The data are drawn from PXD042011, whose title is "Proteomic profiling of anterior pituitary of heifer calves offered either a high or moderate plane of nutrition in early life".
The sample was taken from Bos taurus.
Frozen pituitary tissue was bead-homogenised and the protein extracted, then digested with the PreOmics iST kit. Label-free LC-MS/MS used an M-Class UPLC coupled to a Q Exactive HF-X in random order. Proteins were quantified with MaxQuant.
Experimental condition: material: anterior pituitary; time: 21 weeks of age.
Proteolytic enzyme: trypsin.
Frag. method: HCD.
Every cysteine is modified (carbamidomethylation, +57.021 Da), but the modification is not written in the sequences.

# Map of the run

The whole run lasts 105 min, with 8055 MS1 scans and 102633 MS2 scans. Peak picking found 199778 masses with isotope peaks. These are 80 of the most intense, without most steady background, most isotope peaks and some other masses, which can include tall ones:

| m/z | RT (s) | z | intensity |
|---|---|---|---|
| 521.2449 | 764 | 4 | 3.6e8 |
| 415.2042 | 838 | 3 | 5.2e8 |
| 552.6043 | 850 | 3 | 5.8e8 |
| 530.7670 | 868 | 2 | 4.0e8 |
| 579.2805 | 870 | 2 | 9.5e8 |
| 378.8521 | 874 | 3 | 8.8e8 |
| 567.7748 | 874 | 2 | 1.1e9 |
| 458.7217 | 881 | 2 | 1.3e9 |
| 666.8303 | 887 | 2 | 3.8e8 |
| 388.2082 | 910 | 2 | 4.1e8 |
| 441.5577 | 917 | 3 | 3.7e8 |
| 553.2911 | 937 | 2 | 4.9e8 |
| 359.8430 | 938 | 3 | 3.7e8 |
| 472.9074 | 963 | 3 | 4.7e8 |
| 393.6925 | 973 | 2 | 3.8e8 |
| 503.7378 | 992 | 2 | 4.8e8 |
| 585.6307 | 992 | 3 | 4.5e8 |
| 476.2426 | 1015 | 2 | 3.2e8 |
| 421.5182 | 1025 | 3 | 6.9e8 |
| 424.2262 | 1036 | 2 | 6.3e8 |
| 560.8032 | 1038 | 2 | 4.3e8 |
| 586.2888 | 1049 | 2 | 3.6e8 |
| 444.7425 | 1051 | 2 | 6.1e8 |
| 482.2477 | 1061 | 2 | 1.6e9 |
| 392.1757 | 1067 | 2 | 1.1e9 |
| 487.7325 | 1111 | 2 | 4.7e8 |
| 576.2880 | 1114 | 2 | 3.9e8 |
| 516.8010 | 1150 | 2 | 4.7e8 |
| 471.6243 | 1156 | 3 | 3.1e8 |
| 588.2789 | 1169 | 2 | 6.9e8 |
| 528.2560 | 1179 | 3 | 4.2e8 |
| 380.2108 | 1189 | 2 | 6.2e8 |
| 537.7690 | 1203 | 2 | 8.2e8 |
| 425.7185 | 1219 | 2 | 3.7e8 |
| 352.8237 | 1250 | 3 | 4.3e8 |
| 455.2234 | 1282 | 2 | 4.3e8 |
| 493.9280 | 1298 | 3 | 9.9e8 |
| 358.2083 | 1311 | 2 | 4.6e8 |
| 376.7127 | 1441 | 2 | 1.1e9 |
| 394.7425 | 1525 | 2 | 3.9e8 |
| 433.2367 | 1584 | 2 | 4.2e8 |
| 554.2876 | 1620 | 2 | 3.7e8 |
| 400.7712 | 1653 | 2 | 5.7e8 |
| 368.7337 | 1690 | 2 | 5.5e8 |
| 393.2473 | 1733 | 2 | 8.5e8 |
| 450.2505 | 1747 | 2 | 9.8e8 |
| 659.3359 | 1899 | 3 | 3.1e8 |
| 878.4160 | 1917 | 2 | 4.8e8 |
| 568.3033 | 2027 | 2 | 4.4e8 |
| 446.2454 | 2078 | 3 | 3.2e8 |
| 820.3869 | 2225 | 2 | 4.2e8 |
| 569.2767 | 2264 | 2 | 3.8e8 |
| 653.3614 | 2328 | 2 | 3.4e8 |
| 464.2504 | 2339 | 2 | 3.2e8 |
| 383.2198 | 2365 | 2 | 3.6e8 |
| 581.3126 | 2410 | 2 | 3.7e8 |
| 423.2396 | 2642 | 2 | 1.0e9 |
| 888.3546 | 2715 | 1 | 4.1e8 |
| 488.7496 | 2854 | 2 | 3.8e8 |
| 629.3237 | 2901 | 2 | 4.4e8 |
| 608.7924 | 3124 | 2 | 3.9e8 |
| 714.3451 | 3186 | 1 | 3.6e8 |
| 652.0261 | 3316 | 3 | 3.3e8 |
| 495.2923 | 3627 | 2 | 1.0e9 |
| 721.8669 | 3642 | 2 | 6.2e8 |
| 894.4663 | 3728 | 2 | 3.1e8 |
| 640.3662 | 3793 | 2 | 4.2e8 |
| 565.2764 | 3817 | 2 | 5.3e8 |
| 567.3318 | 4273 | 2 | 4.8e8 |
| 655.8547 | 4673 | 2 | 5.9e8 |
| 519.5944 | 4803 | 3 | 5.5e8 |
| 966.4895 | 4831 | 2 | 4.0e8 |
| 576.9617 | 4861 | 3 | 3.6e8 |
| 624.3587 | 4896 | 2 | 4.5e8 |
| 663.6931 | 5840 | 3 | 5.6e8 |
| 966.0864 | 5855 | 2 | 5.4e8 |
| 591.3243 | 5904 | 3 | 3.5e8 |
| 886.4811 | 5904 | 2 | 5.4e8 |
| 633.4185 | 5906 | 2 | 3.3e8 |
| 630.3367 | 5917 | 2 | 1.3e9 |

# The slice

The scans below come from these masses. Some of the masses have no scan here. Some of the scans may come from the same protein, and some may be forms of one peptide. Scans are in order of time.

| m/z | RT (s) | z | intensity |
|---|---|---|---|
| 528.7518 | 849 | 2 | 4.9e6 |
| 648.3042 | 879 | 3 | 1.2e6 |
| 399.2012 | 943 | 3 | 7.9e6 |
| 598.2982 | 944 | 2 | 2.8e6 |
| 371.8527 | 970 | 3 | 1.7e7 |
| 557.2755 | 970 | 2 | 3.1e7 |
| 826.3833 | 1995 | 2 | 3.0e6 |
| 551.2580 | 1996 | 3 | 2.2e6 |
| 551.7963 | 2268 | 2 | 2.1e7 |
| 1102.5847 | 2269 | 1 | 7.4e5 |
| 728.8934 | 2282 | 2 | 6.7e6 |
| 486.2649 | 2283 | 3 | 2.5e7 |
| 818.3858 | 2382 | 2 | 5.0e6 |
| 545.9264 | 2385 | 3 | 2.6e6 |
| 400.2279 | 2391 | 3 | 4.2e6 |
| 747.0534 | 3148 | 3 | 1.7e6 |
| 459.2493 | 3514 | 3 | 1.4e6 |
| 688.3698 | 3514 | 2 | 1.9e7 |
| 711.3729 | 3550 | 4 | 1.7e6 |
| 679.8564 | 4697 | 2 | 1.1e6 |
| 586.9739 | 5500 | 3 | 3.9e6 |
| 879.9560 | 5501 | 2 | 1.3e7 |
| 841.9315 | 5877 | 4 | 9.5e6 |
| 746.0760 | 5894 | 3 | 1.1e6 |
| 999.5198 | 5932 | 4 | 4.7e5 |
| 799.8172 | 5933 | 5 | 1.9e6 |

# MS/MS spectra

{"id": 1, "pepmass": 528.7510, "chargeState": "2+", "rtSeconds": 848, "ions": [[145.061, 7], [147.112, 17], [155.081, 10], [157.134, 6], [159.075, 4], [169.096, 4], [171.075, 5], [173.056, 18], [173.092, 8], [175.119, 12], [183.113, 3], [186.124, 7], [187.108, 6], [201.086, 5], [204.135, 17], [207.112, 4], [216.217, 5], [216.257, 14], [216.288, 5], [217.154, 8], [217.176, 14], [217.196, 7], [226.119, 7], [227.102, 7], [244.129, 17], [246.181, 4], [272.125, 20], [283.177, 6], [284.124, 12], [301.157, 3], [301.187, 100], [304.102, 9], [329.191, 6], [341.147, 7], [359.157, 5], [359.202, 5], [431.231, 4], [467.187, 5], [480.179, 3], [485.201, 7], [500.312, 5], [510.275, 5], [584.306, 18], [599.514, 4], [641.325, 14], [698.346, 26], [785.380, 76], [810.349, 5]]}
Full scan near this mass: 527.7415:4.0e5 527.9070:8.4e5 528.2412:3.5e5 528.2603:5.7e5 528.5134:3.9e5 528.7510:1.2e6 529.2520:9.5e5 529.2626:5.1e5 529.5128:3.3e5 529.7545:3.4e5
Assignment: DGVSGGPGEPGK, high
Assignments: y1 147.112, y2 204.135, y3 301.187, y6 584.306, y7 641.325, y8 698.346, y9 785.380, b2 173.056, b3 272.125, b4 359.157, y2-H2O 186.124, y2-NH3 187.108, y3-H2O 283.177, b4-H2O 341.147, a2 145.061, a3 244.129, internal-GP 155.081, internal-EP 227.102, internal-PGE 284.124

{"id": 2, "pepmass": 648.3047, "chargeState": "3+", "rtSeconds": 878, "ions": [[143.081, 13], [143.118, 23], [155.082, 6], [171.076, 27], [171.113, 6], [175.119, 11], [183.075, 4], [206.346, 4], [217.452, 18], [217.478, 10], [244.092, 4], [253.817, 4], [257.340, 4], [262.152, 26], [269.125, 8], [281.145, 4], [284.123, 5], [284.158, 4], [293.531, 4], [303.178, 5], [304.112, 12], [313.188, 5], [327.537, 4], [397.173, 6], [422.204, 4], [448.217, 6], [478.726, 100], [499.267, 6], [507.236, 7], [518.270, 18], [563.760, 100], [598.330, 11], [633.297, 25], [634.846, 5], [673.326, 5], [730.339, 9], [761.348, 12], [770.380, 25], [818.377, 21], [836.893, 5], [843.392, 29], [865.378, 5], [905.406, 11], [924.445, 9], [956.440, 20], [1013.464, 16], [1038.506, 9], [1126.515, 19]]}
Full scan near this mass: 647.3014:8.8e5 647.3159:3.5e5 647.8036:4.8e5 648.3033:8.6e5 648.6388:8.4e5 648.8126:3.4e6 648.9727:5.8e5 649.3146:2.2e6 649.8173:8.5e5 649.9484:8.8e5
Assignment: GDVGIRGDPGNSGQDSQQR, high
Assignments: y1 175.119, y2 303.178, y4 518.270, y5 633.297, y6 761.348, y7 818.377, y8 905.406, b6 598.330, b8 770.380, b10 924.445, b11 1038.506, internal-PGN 269.125

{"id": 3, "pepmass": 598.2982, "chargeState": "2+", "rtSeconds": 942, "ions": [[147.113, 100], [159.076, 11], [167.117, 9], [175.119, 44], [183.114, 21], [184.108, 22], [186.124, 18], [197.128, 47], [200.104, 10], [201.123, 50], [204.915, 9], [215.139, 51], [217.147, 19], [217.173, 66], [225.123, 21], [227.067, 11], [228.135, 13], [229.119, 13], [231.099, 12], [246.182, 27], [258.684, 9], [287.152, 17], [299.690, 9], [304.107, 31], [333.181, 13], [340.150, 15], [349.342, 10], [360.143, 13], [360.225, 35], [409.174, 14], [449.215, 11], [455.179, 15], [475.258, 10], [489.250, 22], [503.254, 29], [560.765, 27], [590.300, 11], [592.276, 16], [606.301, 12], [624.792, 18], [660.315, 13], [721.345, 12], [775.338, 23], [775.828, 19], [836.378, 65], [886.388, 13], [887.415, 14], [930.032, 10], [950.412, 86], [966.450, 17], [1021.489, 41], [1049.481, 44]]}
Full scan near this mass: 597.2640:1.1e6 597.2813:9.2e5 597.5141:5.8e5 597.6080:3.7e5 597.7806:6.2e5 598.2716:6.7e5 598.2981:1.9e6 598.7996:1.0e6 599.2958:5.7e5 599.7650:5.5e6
Assignment: FRQASMDNVK, high
Assignments: y1 147.113, y2 246.182, y3 360.225, y4 475.258, y5 606.301, b5 590.300, b6 721.345, b7 836.378, b8 950.412, b9 1049.481, b2-NH3 287.152, a9 1021.489

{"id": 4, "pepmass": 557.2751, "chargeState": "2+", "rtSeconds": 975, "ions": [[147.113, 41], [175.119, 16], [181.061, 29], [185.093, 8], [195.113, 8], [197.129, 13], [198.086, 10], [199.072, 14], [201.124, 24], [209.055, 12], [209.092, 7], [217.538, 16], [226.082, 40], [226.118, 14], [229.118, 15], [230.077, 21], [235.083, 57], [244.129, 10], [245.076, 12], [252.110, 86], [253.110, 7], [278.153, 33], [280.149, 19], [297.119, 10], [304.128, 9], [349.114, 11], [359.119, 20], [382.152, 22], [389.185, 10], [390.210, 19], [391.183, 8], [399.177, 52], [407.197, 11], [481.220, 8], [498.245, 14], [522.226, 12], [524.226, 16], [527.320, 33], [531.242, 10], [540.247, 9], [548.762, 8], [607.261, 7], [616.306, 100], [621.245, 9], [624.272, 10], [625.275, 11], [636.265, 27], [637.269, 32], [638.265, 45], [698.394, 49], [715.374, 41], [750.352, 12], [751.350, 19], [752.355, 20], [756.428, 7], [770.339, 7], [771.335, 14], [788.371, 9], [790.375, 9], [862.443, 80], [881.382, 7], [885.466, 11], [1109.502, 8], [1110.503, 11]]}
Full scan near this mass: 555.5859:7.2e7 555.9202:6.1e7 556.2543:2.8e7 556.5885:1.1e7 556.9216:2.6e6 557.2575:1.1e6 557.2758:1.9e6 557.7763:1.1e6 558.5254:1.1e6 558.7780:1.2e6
Assignment: NHFVPEAGSR, high
Assignments: y1 175.119, y4 390.210, y6 616.306, y7 715.374, y8 862.443, b2 252.110, b3 399.177, b4 498.245, b2-NH3 235.083, b3-NH3 382.152, b4-NH3 481.220, b7-H2O^2 389.185, prec-NH3^2 548.762

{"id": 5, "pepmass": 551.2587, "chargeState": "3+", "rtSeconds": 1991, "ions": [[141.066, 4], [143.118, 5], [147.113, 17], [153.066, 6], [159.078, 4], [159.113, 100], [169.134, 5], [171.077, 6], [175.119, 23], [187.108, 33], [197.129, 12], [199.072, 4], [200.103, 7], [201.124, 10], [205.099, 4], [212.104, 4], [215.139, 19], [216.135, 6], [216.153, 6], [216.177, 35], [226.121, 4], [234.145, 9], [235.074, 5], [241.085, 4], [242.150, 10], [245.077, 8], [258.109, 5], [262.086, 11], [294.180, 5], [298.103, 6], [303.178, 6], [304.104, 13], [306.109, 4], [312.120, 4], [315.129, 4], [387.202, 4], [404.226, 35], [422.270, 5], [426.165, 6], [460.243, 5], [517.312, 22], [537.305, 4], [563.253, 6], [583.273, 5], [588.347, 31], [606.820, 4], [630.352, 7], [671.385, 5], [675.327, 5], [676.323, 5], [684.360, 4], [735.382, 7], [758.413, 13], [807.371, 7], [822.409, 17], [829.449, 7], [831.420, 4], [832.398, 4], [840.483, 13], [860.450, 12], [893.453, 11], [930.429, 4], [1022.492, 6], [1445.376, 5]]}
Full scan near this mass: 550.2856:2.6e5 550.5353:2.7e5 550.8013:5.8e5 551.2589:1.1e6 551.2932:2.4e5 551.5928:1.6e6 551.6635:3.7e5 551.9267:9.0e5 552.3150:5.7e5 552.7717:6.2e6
Assignment: SVEDAQEASM(+15.99)ALTQR, high
Assignments: y1 175.119, y2 303.178, y3 404.226, y4 517.312, y5 588.347, y6 735.382, y7 822.409, y8 893.453, y9 1022.492, b2 187.108, y3-NH3 387.202, y6-CH4SO 671.385, y7-CH4SO 758.413, y8-CH4SO 829.449, a2 159.113, internal-AS-H2O 141.066, internal-AS 159.078, internal-LT-H2O 197.129, internal-AQ 200.103, internal-LT 215.139, internal-SM(+15.99) 235.074, internal-ED 245.077, internal-QE 258.109, internal-DAQ 315.129

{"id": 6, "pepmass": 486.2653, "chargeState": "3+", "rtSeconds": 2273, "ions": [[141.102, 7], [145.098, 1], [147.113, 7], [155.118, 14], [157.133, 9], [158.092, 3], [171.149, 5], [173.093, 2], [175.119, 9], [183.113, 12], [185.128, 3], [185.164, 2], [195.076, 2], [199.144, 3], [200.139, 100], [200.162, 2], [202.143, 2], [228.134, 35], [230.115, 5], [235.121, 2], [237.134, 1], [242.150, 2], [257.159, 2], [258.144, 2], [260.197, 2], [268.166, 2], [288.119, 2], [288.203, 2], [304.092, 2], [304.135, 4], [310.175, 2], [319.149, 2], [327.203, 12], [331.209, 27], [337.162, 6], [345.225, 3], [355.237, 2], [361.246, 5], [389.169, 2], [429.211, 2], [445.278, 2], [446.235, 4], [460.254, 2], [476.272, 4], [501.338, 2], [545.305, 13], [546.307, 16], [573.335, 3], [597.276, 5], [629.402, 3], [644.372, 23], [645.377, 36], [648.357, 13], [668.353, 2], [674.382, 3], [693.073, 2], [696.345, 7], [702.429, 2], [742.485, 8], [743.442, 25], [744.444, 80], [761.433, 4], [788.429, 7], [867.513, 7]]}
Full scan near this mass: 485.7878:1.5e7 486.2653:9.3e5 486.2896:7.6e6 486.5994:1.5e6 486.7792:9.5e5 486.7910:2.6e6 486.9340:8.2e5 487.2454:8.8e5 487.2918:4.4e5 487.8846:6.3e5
Assignment: AQHPYVLTADTLK, fairly high
Assignments: y1 147.113, y2 260.197, y3 361.246, y4 476.272, y6 648.357, y7 761.433, b3 337.162, b5 597.276, b6 696.345, b3-H2O 319.149, a6 668.353

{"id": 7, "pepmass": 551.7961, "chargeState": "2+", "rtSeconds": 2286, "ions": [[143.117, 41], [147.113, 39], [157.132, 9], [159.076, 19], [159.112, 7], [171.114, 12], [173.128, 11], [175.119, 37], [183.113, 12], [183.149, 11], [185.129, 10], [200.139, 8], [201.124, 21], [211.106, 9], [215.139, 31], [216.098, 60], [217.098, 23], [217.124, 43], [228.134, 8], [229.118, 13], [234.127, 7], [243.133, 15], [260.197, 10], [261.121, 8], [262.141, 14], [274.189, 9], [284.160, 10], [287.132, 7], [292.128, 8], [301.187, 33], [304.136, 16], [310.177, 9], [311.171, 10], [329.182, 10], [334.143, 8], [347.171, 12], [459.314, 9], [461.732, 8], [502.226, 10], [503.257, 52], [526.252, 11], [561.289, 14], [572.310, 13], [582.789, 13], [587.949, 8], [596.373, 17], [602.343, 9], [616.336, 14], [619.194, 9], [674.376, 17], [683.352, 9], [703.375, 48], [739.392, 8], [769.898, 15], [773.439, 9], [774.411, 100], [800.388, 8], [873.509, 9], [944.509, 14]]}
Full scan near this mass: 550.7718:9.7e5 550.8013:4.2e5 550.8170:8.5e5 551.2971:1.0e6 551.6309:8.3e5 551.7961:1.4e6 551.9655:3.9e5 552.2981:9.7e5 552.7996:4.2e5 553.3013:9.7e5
Assignment: SAGIASLGVGDR, high
Assignments: y1 175.119, y3 347.171, y5 503.257, y6 616.336, y7 703.375, y8 774.411, y10 944.509, b2 159.076, b3 216.098, b4 329.182, b4-H2O 311.171, a4 301.187

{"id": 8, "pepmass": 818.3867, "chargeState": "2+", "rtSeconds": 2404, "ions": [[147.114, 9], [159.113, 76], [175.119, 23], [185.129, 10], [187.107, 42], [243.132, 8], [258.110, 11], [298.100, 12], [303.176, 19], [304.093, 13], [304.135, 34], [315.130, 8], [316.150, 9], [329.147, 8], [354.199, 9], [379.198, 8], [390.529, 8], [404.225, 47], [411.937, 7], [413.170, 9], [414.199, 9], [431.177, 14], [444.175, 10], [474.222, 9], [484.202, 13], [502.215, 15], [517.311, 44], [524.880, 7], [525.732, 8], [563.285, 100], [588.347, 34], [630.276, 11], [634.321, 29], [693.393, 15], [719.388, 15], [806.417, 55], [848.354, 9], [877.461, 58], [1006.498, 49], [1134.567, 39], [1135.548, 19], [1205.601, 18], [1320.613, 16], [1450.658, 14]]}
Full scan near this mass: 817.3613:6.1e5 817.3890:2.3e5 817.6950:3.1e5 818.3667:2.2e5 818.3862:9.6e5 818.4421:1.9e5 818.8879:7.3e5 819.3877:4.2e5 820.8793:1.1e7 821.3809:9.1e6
Compared with scan 5, this peptide measures about 16.00 Da lighter. Shared peaks include that scan's b2, y1, y2, y3, y4 and y5. Moved by the same mass: scan 5's y6 to 719.388, y7 to 806.417, y8 to 877.461, y9 to 1006.498.
Assignment: SVEDAQEASMALTQR, high
Assignments: y1 175.119, y2 303.176, y3 404.225, y4 517.311, y5 588.347, y6 719.388, y7 806.417, y8 877.461, y9 1006.498, y10 1134.567, y11 1205.601, y12 1320.613, b2 187.107, b3 316.150, b4 431.177, b5 502.215, b6 630.276, b4-H2O 413.170, b5-H2O 484.202, a2 159.113, a5 474.222, internal-AL 185.129, internal-QE 258.110, internal-DAQ 315.130, internal-AQE 329.147, internal-EDAQ 444.175

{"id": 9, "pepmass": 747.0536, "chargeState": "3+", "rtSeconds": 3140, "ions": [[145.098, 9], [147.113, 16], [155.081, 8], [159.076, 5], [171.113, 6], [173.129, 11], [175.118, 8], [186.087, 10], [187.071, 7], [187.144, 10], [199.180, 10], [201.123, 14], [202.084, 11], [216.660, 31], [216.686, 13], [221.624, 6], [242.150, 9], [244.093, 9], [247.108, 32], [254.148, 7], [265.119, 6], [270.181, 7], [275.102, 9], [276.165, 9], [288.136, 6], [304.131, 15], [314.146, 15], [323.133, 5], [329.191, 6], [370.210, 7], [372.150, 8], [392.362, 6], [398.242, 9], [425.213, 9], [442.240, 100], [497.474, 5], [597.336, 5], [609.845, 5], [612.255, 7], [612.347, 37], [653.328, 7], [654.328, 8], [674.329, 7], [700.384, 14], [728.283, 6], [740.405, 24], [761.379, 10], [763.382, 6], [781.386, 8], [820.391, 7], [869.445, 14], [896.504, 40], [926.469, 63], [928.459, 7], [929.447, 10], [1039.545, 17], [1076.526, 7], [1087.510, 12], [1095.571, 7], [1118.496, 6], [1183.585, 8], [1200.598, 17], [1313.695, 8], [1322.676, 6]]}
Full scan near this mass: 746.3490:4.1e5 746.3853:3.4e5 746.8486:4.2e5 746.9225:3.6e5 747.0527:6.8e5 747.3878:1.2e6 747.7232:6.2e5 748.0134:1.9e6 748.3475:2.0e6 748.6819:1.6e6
Assignment: GAQGPPGPTGPP(+15.99)GLIGEQGIP(+15.99)GPR, medium
Assignments: y1 175.118, y3 329.191, y4 442.240, y4^2 221.624, y6 612.347, y7 740.405, y8 869.445, y9 926.469, y10 1039.545, b4 314.146, b9 763.382, b10 820.391, b13 1087.510, b14 1200.598, b15 1313.695, y4-NH3 425.213, b14-NH3 1183.585, internal-GP 155.081, internal-TG 159.076, internal-GL 171.113, internal-QG 186.087, internal-GE 187.071, internal-GEQG 372.150

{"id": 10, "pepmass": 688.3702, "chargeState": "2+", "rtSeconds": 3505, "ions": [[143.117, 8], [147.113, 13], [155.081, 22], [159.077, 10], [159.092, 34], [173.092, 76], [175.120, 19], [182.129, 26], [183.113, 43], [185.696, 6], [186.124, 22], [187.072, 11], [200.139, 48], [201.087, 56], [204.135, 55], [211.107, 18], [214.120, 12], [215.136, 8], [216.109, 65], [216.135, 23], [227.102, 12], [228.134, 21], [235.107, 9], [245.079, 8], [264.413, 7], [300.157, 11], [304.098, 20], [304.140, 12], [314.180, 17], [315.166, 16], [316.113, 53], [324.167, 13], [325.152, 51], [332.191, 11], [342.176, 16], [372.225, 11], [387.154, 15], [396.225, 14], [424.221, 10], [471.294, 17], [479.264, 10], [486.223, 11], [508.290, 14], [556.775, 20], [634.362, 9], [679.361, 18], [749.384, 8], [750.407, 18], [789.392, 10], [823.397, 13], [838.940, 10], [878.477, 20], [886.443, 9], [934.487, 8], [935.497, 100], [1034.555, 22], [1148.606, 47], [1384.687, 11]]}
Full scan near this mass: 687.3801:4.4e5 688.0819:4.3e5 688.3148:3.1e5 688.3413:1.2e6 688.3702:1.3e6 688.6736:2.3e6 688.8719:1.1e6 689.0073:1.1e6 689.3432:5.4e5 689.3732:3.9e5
Assignment: QVNVGGALEYVAR, high
Assignments: y1 175.120, y4 508.290, y6 750.407, y8 878.477, y9 935.497, y10 1034.555, y11 1148.606, b2 228.134, b3 342.176, b2-NH3 211.107, b3-H2O 324.167, b3-NH3 325.152, b4-NH3 424.221, a2 200.139, a3 314.180, prec-H2O^2 679.361, internal-VGG 214.120

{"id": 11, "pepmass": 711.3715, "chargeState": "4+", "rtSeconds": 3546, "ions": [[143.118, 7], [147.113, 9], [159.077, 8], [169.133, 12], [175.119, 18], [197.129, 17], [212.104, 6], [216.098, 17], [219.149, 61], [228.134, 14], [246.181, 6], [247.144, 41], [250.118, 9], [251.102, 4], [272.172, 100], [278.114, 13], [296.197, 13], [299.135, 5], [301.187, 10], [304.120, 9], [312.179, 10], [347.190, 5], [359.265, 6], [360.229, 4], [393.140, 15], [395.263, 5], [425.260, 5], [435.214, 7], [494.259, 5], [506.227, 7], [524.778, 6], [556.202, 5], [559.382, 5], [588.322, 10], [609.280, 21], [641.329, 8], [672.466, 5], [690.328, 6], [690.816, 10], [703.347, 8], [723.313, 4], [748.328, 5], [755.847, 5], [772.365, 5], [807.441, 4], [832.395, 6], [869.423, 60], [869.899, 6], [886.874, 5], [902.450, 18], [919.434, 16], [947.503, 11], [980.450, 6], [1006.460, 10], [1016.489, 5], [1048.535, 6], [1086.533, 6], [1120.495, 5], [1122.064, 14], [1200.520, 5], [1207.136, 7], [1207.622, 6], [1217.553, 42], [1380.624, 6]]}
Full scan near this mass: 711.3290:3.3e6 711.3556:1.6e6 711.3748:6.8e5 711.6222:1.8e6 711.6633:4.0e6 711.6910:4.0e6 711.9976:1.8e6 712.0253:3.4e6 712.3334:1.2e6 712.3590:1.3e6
Compared with scan 7, this peptide measures about 1739.88 Da heavier. Shared peaks include that scan's b2, b3 and y1.
Assignment: SAGIASLGVGDRNIDRTELQTITSDPR, low
Assignments: y1 175.119, y2 272.172, y20^2 1122.064, b2 159.077, b3 216.098
Apparently also in the isolation window: VPVVIDMPEHNPGNLGGTMR/3 at m/z 711.69, with b2 197.129, b3 296.197, b4 395.263, y9 902.450, y10 1016.489

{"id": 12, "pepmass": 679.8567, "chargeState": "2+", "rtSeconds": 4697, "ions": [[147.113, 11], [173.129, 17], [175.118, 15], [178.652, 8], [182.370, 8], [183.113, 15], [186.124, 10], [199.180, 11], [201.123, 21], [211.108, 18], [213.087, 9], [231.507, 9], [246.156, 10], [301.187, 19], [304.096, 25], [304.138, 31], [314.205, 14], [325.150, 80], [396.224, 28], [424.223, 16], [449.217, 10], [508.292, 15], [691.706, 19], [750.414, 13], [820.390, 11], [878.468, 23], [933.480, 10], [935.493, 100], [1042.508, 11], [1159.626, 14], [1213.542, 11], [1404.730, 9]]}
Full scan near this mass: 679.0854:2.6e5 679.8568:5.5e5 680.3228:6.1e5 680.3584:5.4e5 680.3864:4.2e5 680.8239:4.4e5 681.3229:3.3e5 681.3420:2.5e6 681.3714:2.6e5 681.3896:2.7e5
Against scan 10, this peptide measures about 17.03 Da lighter. The peaks in common include that scan's y1, y4, y6, y8 and y9. Moved by the same mass: that scan's b2 to 211.108, b3 to 325.150.
Assignment: (-17.03)-QVNVGGALEYVAR, high
Assignments: y1 175.118, y2 246.156, y4 508.292, y6 750.414, y8 878.468, y9 935.493, b2 211.108, b3 325.150, a2 183.113

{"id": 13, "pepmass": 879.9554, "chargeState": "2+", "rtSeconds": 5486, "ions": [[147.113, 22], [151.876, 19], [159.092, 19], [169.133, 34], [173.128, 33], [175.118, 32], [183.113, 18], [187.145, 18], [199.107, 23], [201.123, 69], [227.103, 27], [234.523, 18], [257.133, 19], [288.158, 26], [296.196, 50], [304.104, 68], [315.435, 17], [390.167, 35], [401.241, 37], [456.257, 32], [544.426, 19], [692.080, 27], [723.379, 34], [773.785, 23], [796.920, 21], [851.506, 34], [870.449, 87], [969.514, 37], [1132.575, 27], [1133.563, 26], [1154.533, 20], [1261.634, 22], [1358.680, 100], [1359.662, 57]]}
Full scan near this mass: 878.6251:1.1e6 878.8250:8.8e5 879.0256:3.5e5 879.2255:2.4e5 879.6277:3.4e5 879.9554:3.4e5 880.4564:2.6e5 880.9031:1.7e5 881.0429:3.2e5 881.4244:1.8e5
Assignment: ISLSPEYVFSVNTFR, high
Assignments: y1 175.118, y6 723.379, y7 870.449, y8 969.514, y9 1132.575, y10 1261.634, y11 1358.680, b2 201.123, b4 401.241, b2-H2O 183.113, b3-H2O 296.196, a2 173.128, internal-PE-CO 199.107, internal-PE 227.103, internal-SLS 288.158, internal-PEY 390.167

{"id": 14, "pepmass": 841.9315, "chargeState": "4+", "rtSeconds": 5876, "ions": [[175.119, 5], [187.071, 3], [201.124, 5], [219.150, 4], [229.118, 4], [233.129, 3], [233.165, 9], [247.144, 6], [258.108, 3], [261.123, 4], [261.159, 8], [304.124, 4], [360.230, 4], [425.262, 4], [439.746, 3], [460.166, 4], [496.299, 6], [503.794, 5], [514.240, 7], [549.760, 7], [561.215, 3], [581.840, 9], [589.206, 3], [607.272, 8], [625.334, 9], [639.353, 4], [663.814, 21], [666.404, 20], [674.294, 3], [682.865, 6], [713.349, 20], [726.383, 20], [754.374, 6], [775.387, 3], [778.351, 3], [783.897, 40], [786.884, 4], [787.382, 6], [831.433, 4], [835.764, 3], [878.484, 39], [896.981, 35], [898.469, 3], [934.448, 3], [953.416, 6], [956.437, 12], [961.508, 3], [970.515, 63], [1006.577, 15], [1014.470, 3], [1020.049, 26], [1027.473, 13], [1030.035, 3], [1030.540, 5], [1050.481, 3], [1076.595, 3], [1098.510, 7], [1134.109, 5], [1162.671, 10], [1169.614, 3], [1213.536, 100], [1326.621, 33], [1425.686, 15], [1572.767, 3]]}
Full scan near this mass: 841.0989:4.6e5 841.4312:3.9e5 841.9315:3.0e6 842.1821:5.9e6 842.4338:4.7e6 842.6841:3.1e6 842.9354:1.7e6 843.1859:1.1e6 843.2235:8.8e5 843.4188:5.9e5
Assignment: PYPPAVESDAADIVFLIDSSDGVKPDGIAHIR, low; else YPPPAVESDAADIVFLIDSSDGVKPDGIAHIR, very low
These differ by one swap of neighbours.
Assignments, taking the likeliest candidate: y1 175.119, y3 425.262, y4 496.299, y6 666.404, y8 878.484, y8^2 439.746, y9 1006.577, y9^2 503.794, y11 1162.671, y11^2 581.840, y12^2 639.353, y13^2 682.865, y14^2 726.383, y15^2 783.897, y17^2 896.981, y18^2 970.515, y19^2 1020.049, y20^2 1076.595, y21^2 1134.109, y22^2 1169.614, b2 261.123, b6 625.334, b7 754.374, b9 956.437, b10 1027.473, b11 1098.510, b12 1213.536, b13 1326.621, b14 1425.686, b15 1572.767, y15-NH3^2 775.387, y16-H2O^2 831.433, y18-H2O^2 961.508, a2 233.129, internal-DA 187.071, internal-VE-CO 201.124, internal-VF-CO 219.150, internal-VE 229.118, internal-FL-CO 233.165, internal-VF 247.144, internal-DAA 258.108, internal-FL 261.159, internal-IVF 360.230

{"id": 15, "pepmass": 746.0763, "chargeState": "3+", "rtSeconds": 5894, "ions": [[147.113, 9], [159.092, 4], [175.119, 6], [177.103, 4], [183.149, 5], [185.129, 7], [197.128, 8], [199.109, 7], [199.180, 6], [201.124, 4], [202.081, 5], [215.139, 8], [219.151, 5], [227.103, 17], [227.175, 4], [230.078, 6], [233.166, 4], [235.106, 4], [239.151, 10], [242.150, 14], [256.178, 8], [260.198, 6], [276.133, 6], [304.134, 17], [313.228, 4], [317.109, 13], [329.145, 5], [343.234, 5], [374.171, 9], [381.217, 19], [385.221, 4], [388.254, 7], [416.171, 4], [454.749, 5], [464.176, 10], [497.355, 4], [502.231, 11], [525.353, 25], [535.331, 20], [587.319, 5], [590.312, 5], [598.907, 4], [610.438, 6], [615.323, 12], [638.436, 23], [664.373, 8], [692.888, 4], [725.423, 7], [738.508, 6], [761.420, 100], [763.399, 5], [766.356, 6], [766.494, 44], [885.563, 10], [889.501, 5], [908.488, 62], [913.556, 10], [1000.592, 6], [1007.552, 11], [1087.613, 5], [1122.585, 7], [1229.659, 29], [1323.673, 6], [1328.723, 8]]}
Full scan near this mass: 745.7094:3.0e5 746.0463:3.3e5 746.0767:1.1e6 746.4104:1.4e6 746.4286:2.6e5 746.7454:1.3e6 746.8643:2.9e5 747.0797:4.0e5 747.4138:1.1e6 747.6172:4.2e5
Assignment: VRIGVLQFSNDVFPEFQLK, high
Assignments: y1 147.113, y2 260.198, y3 388.254, y4 535.331, y5 664.373, y6 761.420, y6^2 381.217, y7 908.488, y7^2 454.749, y8 1007.552, y9 1122.585, y11 1323.673, b2 256.178, b5 525.353, b6 638.436, b7 766.494, b8 913.556, b9 1000.592, b11 1229.659, b11^2 615.323, b12 1328.723, b2-NH3 239.151, a5 497.355, a6 610.438, a8 885.563, internal-PE-CO 199.109, internal-SN 202.081, internal-PE 227.103, internal-ND 230.078, internal-FS 235.106, internal-LQ 242.150, internal-QF 276.133, internal-SND 317.109, internal-NDV 329.145, internal-FPE 374.171, internal-FSND 464.176, internal-PEFQ 502.231

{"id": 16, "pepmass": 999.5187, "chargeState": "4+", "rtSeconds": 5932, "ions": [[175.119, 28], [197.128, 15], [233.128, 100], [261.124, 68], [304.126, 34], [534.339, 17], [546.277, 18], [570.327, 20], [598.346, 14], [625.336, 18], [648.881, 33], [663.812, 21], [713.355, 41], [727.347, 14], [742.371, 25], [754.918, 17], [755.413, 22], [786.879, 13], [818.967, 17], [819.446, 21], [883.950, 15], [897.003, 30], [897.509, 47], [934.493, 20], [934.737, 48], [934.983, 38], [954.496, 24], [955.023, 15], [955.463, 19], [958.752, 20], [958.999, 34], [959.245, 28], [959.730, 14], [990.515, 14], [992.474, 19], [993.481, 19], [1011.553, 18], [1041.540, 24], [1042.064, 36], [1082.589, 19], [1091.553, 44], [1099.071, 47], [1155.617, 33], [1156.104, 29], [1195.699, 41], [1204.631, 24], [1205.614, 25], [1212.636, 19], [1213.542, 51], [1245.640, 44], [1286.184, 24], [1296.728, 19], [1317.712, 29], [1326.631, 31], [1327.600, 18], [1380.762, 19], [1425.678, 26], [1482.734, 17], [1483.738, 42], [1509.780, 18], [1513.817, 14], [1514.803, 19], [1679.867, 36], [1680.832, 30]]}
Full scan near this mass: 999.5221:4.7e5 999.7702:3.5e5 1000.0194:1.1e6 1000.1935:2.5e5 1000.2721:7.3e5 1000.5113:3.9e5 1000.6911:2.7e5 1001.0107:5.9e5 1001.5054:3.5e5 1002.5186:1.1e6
Assignment: YPPPAVESDAADIVFLIDSSDGVKPDGIAHIRDFVIR, fairly high
Assignments: y1 175.119, y4 534.339, y11 1296.728, y11^2 648.881, y13^2 754.918, y14^2 818.967, y16^2 897.003, y16^3 598.346, y19^2 1041.540, y20^2 1099.071, y21^2 1155.617, y35^3 1245.640, y35^4 934.493, y36^4 958.752, b2 261.124, b6 625.336, b12 1213.542, b13 1326.631, b14 1425.678, a2 233.128, y13^2 isotope 755.413, y16^2 isotope 897.509, y35^4 isotope 934.737, y35^4 2nd isotope 934.983, y36^4 isotope 958.999, y36^4 2nd isotope 959.245

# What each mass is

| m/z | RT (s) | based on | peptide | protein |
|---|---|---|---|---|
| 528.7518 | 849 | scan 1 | DGVSGGPGEPGK | COL6A3 |
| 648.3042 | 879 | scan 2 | GDVGIRGDPGNSGQDSQQR | COL6A3 |
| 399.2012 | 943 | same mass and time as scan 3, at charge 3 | FRQASMDNVK | COL6A3 |
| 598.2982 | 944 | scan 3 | FRQASMDNVK | COL6A3 |
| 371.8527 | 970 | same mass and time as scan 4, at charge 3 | NHFVPEAGSR | COL6A3 |
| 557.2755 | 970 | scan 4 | NHFVPEAGSR | COL6A3 |
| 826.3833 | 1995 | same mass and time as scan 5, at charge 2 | SVEDAQEASM(+15.99)ALTQR | COL6A3 |
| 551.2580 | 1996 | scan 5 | SVEDAQEASM(+15.99)ALTQR | COL6A3 |
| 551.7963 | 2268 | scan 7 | SAGIASLGVGDR | COL6A3 |
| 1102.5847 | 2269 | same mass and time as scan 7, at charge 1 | SAGIASLGVGDR | COL6A3 |
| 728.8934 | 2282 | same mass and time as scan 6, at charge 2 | AQHPYVLTADTLK | COL6A3 |
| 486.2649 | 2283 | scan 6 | AQHPYVLTADTLK | COL6A3 |
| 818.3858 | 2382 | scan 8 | SVEDAQEASMALTQR | COL6A3 |
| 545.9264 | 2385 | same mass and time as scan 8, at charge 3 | SVEDAQEASMALTQR | COL6A3 |
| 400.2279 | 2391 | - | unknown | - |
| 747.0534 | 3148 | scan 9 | GAQGPPGPTGPP(+15.99)GLIGEQGIP(+15.99)GPR (uncertain) | COL6A3, if the peptide is right |
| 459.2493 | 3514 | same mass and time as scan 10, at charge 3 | QVNVGGALEYVAR | COL6A3 |
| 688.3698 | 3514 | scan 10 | QVNVGGALEYVAR | COL6A3 |
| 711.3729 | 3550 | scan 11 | SAGIASLGVGDRNIDRTELQTITSDPR (uncertain) | COL6A3, if the peptide is right |
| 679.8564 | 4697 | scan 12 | (-17.03)-QVNVGGALEYVAR | COL6A3 |
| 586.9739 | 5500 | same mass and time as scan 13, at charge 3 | ISLSPEYVFSVNTFR | COL6A3 |
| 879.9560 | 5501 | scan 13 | ISLSPEYVFSVNTFR | COL6A3 |
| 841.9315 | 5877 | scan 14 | PYPPAVESDAADIVFLIDSSDGVKPDGIAHIR (uncertain) | - |
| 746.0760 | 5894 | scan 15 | VRIGVLQFSNDVFPEFQLK | COL6A3 |
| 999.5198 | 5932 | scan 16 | YPPPAVESDAADIVFLIDSSDGVKPDGIAHIRDFVIR | COL6A3 |
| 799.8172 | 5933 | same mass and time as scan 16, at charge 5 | YPPPAVESDAADIVFLIDSSDGVKPDGIAHIRDFVIR | COL6A3 |

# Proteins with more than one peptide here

- Scans 1, 2, 3, 4, 5, 6, 7, 8, 10, 12, 13, 15 and 16: 11 peptides of Collagen type VI alpha 3 chain (COL6A3, A0AAA9TAB4). These scans cover residues 1138-1150, 1210-1224, 1254-1290, 1302-1320, 1394-1405, 1558-1567, 1584-1598, 1748-1760, 1766-1775, 1978-1996 and 2014-2025 of its 3061 residues. Scans 9 and 11 may belong here too.